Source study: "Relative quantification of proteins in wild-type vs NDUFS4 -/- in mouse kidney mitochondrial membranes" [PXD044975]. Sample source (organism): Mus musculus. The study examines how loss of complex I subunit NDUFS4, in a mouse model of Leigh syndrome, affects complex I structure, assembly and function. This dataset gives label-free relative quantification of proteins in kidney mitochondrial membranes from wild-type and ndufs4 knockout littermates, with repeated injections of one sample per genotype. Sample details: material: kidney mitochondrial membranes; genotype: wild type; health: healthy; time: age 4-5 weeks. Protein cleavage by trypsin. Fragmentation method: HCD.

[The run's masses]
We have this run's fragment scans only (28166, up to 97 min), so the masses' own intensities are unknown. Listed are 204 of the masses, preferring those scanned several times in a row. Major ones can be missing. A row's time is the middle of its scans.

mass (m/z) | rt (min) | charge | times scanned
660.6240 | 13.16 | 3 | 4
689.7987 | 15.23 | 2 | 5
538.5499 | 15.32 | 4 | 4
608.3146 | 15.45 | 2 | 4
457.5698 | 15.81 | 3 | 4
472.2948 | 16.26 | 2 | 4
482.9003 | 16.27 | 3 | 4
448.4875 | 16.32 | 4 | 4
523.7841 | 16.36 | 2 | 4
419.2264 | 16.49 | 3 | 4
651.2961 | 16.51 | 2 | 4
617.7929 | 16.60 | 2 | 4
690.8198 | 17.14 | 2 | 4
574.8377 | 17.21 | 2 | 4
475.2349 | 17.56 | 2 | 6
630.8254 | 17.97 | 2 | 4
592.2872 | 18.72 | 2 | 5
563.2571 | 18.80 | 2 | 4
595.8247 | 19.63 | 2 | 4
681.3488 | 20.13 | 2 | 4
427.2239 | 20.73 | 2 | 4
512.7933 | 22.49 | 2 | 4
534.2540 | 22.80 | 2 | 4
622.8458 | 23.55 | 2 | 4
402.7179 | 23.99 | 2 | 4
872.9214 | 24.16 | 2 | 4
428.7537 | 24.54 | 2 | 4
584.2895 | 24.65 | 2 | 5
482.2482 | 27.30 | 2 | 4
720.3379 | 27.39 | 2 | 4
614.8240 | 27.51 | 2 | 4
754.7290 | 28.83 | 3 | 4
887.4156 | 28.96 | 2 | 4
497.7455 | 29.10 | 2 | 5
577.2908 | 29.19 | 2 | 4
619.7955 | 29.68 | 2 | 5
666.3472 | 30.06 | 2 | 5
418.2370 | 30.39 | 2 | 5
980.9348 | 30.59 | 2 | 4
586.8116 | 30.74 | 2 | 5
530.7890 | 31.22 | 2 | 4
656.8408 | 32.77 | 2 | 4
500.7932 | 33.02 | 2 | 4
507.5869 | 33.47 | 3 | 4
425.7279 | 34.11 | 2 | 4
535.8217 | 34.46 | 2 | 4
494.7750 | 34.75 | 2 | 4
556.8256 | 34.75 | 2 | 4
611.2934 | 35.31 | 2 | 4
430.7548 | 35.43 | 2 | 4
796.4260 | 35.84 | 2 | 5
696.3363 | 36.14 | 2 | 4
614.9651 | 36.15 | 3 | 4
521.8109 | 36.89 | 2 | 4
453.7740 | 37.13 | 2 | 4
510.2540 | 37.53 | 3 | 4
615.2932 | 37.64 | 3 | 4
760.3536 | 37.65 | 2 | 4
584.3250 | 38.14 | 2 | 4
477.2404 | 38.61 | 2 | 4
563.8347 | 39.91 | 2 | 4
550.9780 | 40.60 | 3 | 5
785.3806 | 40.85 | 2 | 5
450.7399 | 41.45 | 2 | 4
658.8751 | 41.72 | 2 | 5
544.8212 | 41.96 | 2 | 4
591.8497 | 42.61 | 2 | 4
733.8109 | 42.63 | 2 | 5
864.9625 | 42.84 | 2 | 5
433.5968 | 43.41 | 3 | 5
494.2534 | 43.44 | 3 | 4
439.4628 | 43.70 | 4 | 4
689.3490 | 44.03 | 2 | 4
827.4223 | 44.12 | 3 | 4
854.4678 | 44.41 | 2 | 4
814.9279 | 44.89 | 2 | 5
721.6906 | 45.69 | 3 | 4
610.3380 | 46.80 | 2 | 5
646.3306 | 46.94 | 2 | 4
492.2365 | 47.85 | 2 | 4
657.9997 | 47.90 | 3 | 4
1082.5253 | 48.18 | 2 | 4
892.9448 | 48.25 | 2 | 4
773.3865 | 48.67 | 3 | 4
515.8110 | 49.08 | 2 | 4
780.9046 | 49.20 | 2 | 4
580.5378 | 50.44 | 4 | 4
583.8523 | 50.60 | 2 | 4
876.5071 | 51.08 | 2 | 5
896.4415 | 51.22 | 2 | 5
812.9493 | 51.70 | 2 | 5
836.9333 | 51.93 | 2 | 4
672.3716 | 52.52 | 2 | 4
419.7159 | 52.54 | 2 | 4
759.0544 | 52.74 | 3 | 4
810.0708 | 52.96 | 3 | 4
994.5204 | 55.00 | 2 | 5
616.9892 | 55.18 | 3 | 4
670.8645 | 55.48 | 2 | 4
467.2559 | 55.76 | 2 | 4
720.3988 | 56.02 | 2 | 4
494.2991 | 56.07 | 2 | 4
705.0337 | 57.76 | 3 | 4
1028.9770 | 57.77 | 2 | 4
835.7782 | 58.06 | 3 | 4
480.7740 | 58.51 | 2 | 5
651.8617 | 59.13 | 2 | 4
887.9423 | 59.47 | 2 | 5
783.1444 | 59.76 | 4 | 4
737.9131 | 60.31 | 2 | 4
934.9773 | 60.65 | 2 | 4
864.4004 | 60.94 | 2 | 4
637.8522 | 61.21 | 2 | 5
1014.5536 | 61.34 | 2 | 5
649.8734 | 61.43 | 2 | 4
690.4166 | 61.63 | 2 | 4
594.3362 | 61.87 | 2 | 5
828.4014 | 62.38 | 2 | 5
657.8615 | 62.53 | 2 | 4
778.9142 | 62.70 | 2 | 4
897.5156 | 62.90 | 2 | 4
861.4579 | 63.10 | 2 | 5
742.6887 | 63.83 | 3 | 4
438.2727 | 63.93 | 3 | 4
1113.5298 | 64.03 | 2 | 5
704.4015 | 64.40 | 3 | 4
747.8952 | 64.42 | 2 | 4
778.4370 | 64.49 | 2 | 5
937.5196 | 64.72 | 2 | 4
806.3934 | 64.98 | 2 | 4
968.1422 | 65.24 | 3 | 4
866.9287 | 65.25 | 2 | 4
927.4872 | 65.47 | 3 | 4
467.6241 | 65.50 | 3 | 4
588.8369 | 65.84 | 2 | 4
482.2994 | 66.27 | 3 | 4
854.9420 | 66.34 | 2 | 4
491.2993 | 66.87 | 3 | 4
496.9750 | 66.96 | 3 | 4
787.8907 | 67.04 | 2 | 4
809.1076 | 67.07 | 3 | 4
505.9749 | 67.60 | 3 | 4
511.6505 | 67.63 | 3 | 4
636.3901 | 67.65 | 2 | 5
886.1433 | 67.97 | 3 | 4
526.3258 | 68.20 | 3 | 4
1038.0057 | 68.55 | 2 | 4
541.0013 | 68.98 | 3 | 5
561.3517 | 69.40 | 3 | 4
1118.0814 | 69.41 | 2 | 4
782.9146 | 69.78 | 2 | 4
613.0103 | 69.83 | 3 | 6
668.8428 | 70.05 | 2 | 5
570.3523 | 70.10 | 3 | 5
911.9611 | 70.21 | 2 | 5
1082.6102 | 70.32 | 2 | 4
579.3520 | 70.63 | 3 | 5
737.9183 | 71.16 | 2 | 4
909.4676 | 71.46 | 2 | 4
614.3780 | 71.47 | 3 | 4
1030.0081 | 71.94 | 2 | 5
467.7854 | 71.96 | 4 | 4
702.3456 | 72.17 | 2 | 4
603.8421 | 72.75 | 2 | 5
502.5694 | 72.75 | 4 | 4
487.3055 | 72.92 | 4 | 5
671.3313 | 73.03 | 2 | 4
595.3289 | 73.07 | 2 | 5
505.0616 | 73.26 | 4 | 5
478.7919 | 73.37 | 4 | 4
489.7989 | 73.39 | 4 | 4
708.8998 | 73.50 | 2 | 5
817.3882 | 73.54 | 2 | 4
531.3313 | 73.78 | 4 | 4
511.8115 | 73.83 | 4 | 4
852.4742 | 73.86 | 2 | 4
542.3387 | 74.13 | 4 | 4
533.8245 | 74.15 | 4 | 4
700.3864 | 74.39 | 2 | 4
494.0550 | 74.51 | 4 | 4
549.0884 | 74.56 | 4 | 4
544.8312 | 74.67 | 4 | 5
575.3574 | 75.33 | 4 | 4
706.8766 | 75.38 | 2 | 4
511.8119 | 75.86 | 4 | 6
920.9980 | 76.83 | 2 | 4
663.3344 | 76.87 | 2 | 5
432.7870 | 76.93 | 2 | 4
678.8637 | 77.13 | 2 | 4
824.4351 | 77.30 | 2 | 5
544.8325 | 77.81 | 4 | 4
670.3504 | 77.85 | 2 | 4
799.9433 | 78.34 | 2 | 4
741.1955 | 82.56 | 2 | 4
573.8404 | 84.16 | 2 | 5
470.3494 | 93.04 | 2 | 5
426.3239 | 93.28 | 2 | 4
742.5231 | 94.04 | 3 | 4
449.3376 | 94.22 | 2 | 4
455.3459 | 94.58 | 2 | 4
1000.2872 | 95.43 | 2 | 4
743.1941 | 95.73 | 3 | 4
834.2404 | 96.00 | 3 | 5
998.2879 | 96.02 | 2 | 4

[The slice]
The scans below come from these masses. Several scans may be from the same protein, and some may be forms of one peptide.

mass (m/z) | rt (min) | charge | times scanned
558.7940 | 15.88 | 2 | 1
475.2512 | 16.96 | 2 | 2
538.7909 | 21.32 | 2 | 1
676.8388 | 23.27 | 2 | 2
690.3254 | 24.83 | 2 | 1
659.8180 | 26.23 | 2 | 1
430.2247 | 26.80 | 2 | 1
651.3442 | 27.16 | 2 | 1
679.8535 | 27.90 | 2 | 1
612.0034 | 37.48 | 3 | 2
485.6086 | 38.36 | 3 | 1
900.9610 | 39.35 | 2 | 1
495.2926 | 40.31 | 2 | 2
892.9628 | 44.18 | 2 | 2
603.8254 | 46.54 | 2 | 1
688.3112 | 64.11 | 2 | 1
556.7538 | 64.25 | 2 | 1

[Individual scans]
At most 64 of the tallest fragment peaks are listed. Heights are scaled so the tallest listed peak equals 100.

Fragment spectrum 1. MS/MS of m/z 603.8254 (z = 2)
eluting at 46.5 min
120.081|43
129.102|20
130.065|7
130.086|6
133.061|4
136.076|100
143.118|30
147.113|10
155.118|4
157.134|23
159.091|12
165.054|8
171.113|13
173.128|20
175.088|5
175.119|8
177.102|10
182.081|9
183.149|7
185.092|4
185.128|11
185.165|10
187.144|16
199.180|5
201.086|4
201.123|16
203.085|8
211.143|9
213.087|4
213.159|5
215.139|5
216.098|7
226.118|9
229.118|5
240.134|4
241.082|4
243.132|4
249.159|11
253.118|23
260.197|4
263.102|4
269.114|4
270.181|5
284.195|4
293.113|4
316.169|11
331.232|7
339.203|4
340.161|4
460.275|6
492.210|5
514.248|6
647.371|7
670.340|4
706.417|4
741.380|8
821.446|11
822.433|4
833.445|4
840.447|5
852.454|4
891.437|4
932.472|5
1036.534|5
Proposed sequence: GLSQDFVEALK
How sure: 0.90
Labelled peaks:
120.081: imm F
143.118: a2
129.102: y1-H2O
171.113: b2
821.446: y7
147.113: y1
331.232: y3
460.275: y4
130.086: y1-NH3
1036.534: y9
932.472: y8-NH3
706.417: y6
260.197: y2
240.134: b3-H2O

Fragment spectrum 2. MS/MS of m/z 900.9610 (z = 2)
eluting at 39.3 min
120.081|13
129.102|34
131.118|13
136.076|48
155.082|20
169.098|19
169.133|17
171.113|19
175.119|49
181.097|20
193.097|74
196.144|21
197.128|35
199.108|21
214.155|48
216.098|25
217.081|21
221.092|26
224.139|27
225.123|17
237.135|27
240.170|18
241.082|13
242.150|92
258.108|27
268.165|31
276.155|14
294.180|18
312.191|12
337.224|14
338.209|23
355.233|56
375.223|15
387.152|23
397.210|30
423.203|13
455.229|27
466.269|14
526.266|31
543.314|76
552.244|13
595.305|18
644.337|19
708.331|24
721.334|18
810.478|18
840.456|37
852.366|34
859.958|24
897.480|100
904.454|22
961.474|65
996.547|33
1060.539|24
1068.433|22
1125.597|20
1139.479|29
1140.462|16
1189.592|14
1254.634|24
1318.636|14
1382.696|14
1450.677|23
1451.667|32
Proposed sequence: QLLQEEVGPVGVETM[Oxidation]R
How sure: 0.99
Labelled peaks:
897.480: b8
242.150: b2
961.474: y9
355.233: b3
175.119: y1
214.155: a2
840.456: b7
996.547: y10-CH4SO
224.139: b2-H2O
1060.539: y10
1254.634: y12-CH4SO
708.331: y6
387.152: int. QEE
338.209: b3-NH3
904.454: y8
644.337: y6-CH4SO
595.305: y11²⁺
225.123: b2-NH3
1318.636: y12
337.224: b3-H2O
466.269: b4-NH3
1382.696: y13-CH4SO
1189.592: y11
552.244: y4
423.203: y3

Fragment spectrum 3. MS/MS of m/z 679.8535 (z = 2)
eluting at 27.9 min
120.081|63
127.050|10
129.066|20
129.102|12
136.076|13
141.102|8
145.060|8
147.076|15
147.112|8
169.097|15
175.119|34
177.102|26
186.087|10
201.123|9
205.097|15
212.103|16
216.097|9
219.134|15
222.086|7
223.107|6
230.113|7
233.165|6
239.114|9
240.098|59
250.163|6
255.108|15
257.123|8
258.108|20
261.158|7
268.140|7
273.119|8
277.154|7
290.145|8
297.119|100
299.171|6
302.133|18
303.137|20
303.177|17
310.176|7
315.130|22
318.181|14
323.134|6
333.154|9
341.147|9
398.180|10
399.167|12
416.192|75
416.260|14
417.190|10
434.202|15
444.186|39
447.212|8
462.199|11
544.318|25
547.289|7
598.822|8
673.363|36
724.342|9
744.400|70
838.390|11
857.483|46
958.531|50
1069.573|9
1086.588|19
Proposed sequence: GSQQTLAEQLQR
How sure: 0.99
Labelled peaks:
744.400: y6
958.531: y8
857.483: y7
673.363: y5
175.119: y1
544.318: y4
1086.588: y9
303.177: y2
255.108: b3-H2O
416.260: y3
127.050: b2-H2O
598.822: y10-H2O²⁺
145.060: b2
273.119: b3

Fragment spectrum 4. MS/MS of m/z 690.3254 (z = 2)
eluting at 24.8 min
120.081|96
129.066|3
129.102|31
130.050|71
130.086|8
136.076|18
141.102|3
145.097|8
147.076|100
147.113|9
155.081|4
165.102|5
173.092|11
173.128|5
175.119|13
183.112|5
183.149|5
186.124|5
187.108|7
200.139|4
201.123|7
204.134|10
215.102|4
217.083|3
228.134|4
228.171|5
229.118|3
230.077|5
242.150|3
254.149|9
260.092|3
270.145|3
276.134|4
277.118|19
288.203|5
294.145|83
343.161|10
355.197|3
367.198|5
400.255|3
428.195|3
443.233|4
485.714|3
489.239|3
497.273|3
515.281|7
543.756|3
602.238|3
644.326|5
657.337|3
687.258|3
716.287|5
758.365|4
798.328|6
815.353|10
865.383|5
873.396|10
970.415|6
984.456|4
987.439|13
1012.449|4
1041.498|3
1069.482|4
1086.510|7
Proposed sequence: ATVKDENDNVFQ
How sure: 0.99
Labelled peaks:
147.076: y1
120.081: imm F
294.145: y2
130.050: y1-NH3
277.118: y2-NH3
987.439: b9
173.092: b2
873.396: b8
254.149: b3-H2O
145.097: a2
201.123: int. TV
515.281: b5
1086.510: b10
970.415: b9-NH3
173.128: int. TV-CO
230.077: int. ND
228.171: int. VK
183.112: int. TV-H2O
644.326: b6
758.365: b7
276.134: y2-H2O
155.081: b2-H2O
1069.482: b10-NH3
400.255: b4
428.195: b8-H2O²⁺
497.273: b5-H2O
543.756: b10²⁺
129.066: y1-H2O
485.714: b9-NH3²⁺

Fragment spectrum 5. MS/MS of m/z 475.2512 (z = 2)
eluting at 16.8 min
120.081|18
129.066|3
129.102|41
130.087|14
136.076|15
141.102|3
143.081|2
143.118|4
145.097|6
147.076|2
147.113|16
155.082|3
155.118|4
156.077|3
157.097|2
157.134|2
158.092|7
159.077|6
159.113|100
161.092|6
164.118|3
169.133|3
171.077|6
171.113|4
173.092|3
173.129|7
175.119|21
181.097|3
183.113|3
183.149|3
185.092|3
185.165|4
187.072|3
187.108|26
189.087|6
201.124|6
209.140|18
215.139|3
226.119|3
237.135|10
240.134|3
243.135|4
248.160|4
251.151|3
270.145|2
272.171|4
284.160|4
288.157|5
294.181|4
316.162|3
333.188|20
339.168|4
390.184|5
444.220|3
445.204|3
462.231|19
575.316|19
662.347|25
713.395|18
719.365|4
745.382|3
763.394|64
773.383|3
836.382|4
Proposed sequence: SVTSLEGTR
How sure: 0.99
Labelled peaks:
159.113: a2
763.394: y7
187.108: b2
662.347: y6
175.119: y1
333.188: y3
462.231: y4
575.316: y5
158.092: y1-NH3
173.129: int. VT-CO
189.087: int. TS
159.077: int. GT
161.092: int. TS-CO
171.077: int. TS-H2O
201.124: int. VT
288.157: b3
243.135: int. LE
444.220: y4-H2O
745.382: y7-H2O
183.113: int. VT-H2O
316.162: y3-NH3
187.072: int. EG
215.139: int. LE-CO
445.204: y4-NH3
270.145: b3-H2O

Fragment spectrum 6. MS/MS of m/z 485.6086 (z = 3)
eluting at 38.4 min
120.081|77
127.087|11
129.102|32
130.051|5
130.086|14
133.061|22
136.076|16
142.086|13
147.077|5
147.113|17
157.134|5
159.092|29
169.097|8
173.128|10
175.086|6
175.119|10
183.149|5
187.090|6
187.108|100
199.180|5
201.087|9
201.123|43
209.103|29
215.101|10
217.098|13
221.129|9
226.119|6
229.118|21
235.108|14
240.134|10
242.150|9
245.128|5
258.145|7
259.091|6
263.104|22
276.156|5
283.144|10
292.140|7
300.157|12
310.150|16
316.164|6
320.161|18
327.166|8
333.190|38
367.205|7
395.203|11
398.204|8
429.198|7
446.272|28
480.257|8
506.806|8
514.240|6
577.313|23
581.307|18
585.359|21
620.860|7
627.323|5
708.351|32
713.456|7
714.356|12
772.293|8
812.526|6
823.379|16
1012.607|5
Proposed sequence: DVDLAEVKPLVEK
How sure: 0.98
Labelled peaks:
187.108: a2
129.102: y1-H2O
585.359: y5
147.113: y1
130.086: y1-NH3
300.157: int. DLA
215.101: b2
506.806: y9²⁺
429.198: int. DLAE
258.145: y2-H2O
713.456: y6
620.860: y11²⁺
812.526: y7
1012.607: y9
276.156: y2

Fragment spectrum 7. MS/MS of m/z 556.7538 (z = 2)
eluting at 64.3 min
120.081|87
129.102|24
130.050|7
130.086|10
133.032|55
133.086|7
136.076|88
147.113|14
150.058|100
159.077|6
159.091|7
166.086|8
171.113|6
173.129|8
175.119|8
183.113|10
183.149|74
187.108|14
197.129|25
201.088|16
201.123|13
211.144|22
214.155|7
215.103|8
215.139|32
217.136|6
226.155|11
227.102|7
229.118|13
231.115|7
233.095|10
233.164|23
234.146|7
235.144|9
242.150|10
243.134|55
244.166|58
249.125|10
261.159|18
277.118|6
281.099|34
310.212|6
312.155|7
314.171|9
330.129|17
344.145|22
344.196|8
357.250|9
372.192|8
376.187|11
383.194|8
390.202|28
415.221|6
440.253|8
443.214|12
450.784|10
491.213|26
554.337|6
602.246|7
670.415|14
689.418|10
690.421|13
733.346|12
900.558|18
Proposed sequence: IEFLDDVMM
How sure: 0.98
Labelled peaks:
150.058: y1
120.081: imm F
243.134: b2
281.099: y2
215.139: a2
390.202: b3
491.213: int. FLDD
344.145: int. LDD
330.129: int. DDV
733.346: b6
443.214: int. LDDV
376.187: int. FLD
372.192: b3-H2O

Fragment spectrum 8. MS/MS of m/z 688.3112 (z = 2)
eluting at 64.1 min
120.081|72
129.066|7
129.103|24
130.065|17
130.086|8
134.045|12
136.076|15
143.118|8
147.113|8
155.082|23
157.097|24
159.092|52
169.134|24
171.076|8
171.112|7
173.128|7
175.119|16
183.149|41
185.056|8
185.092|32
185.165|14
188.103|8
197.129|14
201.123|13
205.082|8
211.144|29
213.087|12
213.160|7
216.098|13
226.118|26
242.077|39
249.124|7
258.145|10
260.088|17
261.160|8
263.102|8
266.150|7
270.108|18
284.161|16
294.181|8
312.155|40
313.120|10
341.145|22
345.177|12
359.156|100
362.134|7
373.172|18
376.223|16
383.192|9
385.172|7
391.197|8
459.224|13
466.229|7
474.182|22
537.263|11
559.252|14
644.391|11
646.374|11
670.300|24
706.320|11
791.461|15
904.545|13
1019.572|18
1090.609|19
Proposed sequence: DSGLWFPVDPGAD
How sure: 0.99
Labelled peaks:
359.156: y4
120.081: imm F
159.092: imm W
312.155: int. PVD
242.077: b3-H2O
226.118: int. PGA
670.300: y7
474.182: y5
341.145: y4-H2O
373.172: b4
270.108: int. DPG
260.088: b3
559.252: b5
459.224: int. FPVD
134.045: y1
345.177: a4
537.263: int. PVDPGA
706.320: b6
258.145: int. SGL
185.056: b2-H2O
205.082: y2
466.229: int. PVDPG

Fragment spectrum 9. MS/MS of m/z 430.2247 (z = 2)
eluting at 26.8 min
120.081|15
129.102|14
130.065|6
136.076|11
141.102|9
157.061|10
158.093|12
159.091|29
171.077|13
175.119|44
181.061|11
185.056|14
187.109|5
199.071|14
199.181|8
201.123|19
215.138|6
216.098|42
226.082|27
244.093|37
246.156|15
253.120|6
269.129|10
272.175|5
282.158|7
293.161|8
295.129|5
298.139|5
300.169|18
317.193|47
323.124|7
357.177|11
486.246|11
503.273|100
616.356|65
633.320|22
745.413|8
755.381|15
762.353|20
Proposed sequence: NELWAAR
How sure: 0.99
Labelled peaks:
503.273: y4
616.356: y5
317.193: y3
175.119: y1
216.098: a2
244.093: b2
159.091: imm W
226.082: b2-H2O
300.169: y3-NH3
246.156: y2
158.093: y1-NH3
486.246: y4-NH3
357.177: b3

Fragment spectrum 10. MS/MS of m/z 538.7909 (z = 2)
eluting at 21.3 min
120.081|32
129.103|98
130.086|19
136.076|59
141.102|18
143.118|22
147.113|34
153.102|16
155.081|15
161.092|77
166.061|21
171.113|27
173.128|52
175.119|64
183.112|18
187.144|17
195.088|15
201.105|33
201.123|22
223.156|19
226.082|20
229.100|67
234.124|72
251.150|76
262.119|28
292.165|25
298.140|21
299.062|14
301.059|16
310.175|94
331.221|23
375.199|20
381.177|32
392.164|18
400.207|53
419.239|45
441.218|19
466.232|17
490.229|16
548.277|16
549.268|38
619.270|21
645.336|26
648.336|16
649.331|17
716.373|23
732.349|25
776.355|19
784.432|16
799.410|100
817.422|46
Proposed sequence: LHPAPEATVAA
How sure: 0.99
Labelled peaks:
799.410: b8-H2O
161.092: y2
251.150: b2
400.207: b8-H2O²⁺
817.422: b8
419.239: b4
645.336: b6
716.373: b7
298.140: int. APE
223.156: a2
466.232: int. PAPEA

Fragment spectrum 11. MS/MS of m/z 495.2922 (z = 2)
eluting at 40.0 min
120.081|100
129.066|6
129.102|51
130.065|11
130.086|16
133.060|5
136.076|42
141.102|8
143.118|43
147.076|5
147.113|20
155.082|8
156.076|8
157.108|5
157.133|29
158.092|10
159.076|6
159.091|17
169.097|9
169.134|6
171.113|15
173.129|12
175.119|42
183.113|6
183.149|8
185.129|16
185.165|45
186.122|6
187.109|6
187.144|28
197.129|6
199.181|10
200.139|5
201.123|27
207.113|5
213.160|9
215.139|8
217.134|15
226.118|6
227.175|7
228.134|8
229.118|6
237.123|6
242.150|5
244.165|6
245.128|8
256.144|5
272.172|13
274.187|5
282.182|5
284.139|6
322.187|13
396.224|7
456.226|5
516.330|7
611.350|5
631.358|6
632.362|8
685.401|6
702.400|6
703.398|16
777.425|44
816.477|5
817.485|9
Proposed sequence: VIGGLVEFR
How sure: 0.30
Labelled peaks:
120.081: imm F
185.165: a2
777.425: y7
175.119: y1
322.187: y2
158.092: y1-NH3
213.160: b2
228.134: int. IGG
702.400: y6-H2O
157.108: y1-H2O

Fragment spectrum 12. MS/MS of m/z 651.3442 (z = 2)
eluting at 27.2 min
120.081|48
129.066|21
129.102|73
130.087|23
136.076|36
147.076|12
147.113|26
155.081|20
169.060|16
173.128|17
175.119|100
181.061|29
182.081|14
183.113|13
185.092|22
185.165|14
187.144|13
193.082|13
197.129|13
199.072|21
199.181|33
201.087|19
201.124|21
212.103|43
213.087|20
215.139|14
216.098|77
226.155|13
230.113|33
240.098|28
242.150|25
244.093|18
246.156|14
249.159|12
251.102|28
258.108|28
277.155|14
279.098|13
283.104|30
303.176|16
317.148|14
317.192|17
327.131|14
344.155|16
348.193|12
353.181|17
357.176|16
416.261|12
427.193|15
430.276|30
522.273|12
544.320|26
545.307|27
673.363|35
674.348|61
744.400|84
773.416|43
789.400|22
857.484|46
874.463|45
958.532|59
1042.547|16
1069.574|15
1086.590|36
Relative to scan 3, this peptide measures about 57.02 Da lighter. The peaks in common include scan 3's y2, y3, y4, y5, y6, y7, y8 and y9. Shifted by that mass: scan 3's b3 to 216.098 (b2 here).
Proposed sequence: SQQTLAEQLQR
How sure: 0.99
Labelled peaks:
175.119: y1
744.400: y6
216.098: b2
958.532: y8
857.484: y7
1086.590: y9
673.363: y5
544.320: y4
199.072: b2-NH3
303.176: y2
344.155: b3
1069.574: y9-NH3
427.193: b4-H2O
327.131: b3-NH3
416.261: y3

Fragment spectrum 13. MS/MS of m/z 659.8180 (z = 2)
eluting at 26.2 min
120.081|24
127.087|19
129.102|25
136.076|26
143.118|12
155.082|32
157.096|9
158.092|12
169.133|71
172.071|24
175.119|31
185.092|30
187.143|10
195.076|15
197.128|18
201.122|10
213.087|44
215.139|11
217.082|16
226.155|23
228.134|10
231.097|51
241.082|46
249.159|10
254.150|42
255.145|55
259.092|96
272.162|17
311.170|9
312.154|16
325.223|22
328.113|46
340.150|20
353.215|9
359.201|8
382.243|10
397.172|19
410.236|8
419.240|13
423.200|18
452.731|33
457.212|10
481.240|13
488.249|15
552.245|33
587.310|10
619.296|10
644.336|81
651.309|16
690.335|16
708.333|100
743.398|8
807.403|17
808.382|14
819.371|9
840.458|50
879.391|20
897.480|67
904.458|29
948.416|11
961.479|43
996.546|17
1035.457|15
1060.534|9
Relative to scan 2, the neutral mass is about 482.29 Da lighter. Shared peaks include scan 2's y1, y3, y4, y6, y8, y9 and y10.
Proposed sequence: EEVGPVGVETM[Oxidation]R
How sure: 0.99
Labelled peaks:
708.333: y6
259.092: b2
644.336: y6-CH4SO
897.480: y9-CH4SO
231.097: a2
840.458: y8-CH4SO
241.082: b2-H2O
961.479: y9
254.150: int. VGP
552.245: y4
452.731: y8²⁺
175.119: y1
904.458: y8
340.150: b3-H2O
397.172: b4-H2O
423.200: y3
807.403: y7
996.546: y10-CH4SO
651.309: y5
488.249: y4-CH4SO
481.240: y9²⁺
158.092: y1-NH3
587.310: y5-CH4SO
353.215: int. VGPV
1060.534: y10
311.170: int. GPVG
359.201: y3-CH4SO

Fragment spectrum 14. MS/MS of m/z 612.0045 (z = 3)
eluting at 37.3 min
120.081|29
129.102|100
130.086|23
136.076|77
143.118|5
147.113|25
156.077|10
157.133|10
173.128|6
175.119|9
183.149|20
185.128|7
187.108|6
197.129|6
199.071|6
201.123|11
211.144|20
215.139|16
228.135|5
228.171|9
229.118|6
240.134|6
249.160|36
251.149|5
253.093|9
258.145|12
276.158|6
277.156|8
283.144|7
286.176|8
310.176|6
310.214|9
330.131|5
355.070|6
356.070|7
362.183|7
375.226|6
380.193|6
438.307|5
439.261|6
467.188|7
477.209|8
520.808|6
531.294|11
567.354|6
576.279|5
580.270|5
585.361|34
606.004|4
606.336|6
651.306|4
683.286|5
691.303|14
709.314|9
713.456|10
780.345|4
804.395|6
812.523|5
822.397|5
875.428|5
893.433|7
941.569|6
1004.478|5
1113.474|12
Relative to scan 6, the neutral mass is about 379.19 Da heavier. Shared peaks include that scan's y1, y2, y5, y6 and y7.
Proposed sequence: ELHDVDLAEVKPLVEK
How sure: 0.99
Labelled peaks:
129.102: y1-H2O
585.361: y5
147.113: y1
130.086: y1-NH3
215.139: a2
691.303: b6-H2O
258.145: y2-H2O
531.294: y14³⁺
713.456: y6
709.314: b6
310.214: int. PLV
477.209: b4-H2O
362.183: b3-H2O
467.188: int. HDVD
893.433: b8
941.569: y8
276.158: y2
567.354: y5-H2O
380.193: b3
804.395: b7-H2O
606.336: p-H2O³⁺ M+1
375.226: y3
822.397: b7
438.307: int. VKPL
330.131: int. DVD
875.428: b8-H2O
576.279: b5-H2O
812.523: y7
1004.478: b9-H2O
606.004: p-H2O³⁺

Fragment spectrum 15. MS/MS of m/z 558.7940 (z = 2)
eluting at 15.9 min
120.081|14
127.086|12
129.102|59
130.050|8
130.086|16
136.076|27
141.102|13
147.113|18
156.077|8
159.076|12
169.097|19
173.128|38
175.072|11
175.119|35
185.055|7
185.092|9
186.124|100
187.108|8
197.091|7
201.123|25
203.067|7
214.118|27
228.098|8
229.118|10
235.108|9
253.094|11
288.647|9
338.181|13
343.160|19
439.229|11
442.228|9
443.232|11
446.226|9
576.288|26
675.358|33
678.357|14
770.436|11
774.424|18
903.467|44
Proposed sequence: NVEVVHTYR
How sure: 0.99
Labelled peaks:
186.124: a2
903.467: y7
175.119: y1
675.358: y5
214.118: b2
136.076: imm Y
576.288: y4
201.123: int. VE-CO
343.160: b3
774.424: y6
678.357: b6
338.181: y2
439.229: y3
443.232: y7-H2O²⁺
229.118: int. VE
288.647: y4²⁺
442.228: b4
197.091: b2-NH3

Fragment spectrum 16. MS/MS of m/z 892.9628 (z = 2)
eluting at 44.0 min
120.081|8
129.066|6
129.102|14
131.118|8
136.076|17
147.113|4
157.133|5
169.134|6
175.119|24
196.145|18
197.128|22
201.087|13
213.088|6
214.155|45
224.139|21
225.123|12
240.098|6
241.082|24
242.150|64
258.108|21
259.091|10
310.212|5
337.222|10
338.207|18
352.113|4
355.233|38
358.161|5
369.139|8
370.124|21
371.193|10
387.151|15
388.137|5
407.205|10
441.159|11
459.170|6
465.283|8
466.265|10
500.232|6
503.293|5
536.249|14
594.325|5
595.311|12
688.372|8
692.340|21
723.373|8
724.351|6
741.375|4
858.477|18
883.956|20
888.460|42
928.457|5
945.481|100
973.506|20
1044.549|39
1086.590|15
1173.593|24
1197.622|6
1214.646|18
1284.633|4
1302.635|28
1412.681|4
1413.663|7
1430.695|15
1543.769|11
Compared with scan 2, this peptide measures about 16.00 Da lighter. The peaks in common include that scan's b2, b3 and y1. Moved by the same mass: that scan's y3 to 407.205, y4 to 536.249, y6 to 692.340, y8 to 888.460, y9 to 945.481.
Proposed sequence: QLLQEEVGPVGVETMR
How sure: 0.99
Labelled peaks:
945.481: y9
242.150: b2
214.155: a2
888.460: y8
1044.549: y10
355.233: b3
1302.635: y12
1173.593: y11
175.119: y1
241.082: int. EE-H2O
197.128: int. PV
224.139: b2-H2O
692.340: y6
258.108: int. QE
883.956: p-H2O²⁺
338.207: b3-NH3
387.151: int. QEE
1430.695: y13
536.249: y4
595.311: b5-NH3
225.123: b2-NH3
1543.769: y14
259.091: int. EE
407.205: y3
371.193: int. LQE
466.265: b4-NH3
337.222: b3-H2O
465.283: b4-H2O
723.373: b6-H2O
369.139: int. QEE-H2O
1413.663: y13-NH3
500.232: int. LQEE
240.098: int. QE-H2O
169.134: int. PV-CO
724.351: b6-NH3
928.457: y9-NH3
594.325: b5-H2O
358.161: int. EEV
741.375: b6
1284.633: y12-H2O
1412.681: y13-H2O

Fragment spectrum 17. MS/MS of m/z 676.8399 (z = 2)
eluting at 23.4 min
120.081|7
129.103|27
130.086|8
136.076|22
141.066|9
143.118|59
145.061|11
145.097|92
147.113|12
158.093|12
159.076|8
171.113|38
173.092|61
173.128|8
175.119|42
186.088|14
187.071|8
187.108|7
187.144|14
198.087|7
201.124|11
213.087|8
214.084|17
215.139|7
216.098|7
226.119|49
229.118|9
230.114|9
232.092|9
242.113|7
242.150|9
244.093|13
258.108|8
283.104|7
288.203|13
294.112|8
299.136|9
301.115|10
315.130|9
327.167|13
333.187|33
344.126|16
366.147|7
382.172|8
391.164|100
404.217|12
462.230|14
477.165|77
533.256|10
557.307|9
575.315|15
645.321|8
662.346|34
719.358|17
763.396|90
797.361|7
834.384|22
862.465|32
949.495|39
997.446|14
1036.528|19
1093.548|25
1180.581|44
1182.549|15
Compared with scan 5, the neutral mass is about 403.18 Da heavier. Recurring here: that scan's y1, y3, y4, y5, y6 and y7.
Proposed sequence: TASGSSVTSLEGTR
How sure: 0.90
Labelled peaks:
145.097: a2
763.396: y7
173.092: b2
1180.581: y12
175.119: y1
949.495: y9
662.346: y6
333.187: y3
862.465: y8
1093.548: y11
1036.528: y10
214.084: int. SGS-H2O
575.315: y5
462.230: y4
158.093: y1-NH3
201.124: int. VT
145.061: int. SG
299.136: b4-H2O
232.092: int. SGS
141.066: int. AS-H2O
557.307: y5-H2O
645.321: y6-NH3
173.128: int. VT-CO
159.076: int. AS
187.071: int. EG
216.098: int. ASG
187.108: int. SV
242.113: b3-H2O
198.087: int. ASG-H2O
Likely interfering peptide: AVANYDSVEAGEK/2 at m/z 676.82, with y1 147.113, b2 171.113, b3 242.150, y4 404.217, y5 533.256, y7 719.358, y8 834.384, y9 997.446

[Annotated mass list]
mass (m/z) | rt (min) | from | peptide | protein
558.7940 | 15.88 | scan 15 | NVEVVHTYR | Ndrg1
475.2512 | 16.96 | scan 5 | SVTSLEGTR | Ndrg1
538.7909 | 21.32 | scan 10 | LHPAPEATVAA | Ldhd
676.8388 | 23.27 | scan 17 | TASGSSVTSLEGTR | Ndrg1
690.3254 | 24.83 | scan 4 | ATVKDENDNVFQ | Acnat1 (or a close relative)
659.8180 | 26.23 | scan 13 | EEVGPVGVETM[Oxidation]R | Ldhd
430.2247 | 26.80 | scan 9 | NELWAAR | Ldhd
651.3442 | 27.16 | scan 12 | SQQTLAEQLQR | Ldhd
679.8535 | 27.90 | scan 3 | GSQQTLAEQLQR | Ldhd
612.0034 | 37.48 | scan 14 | ELHDVDLAEVKPLVEK | Ndrg1
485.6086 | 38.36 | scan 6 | DVDLAEVKPLVEK | Ndrg1
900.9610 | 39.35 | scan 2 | QLLQEEVGPVGVETM[Oxidation]R | Ldhd
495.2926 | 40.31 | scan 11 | VIGGLVEFR (only a guess) | Acnat1, if the peptide is right
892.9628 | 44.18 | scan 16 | QLLQEEVGPVGVETMR | Ldhd
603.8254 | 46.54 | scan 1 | GLSQDFVEALK | Ldhd
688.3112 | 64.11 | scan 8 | DSGLWFPVDPGAD | Ldhd
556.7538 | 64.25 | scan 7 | IEFLDDVMM | Ldhd

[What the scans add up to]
- Scans 1, 2, 3, 7, 8, 9, 10, 12, 13 and 16: 9 peptides of Probable D-lactate dehydrogenase, mitochondrial (Ldhd, Q7TNG8). These scans cover residues 26-36, 149-161, 239-249, 276-284, 307-318, 341-347 and 451-466 of its 484 residues.
- Scans 5, 6, 14, 15 and 17: 5 peptides of Protein NDRG1 (Ndrg1, Q62433). These scans cover residues 4-19, 204-212 and 328-341 of its 394 residues.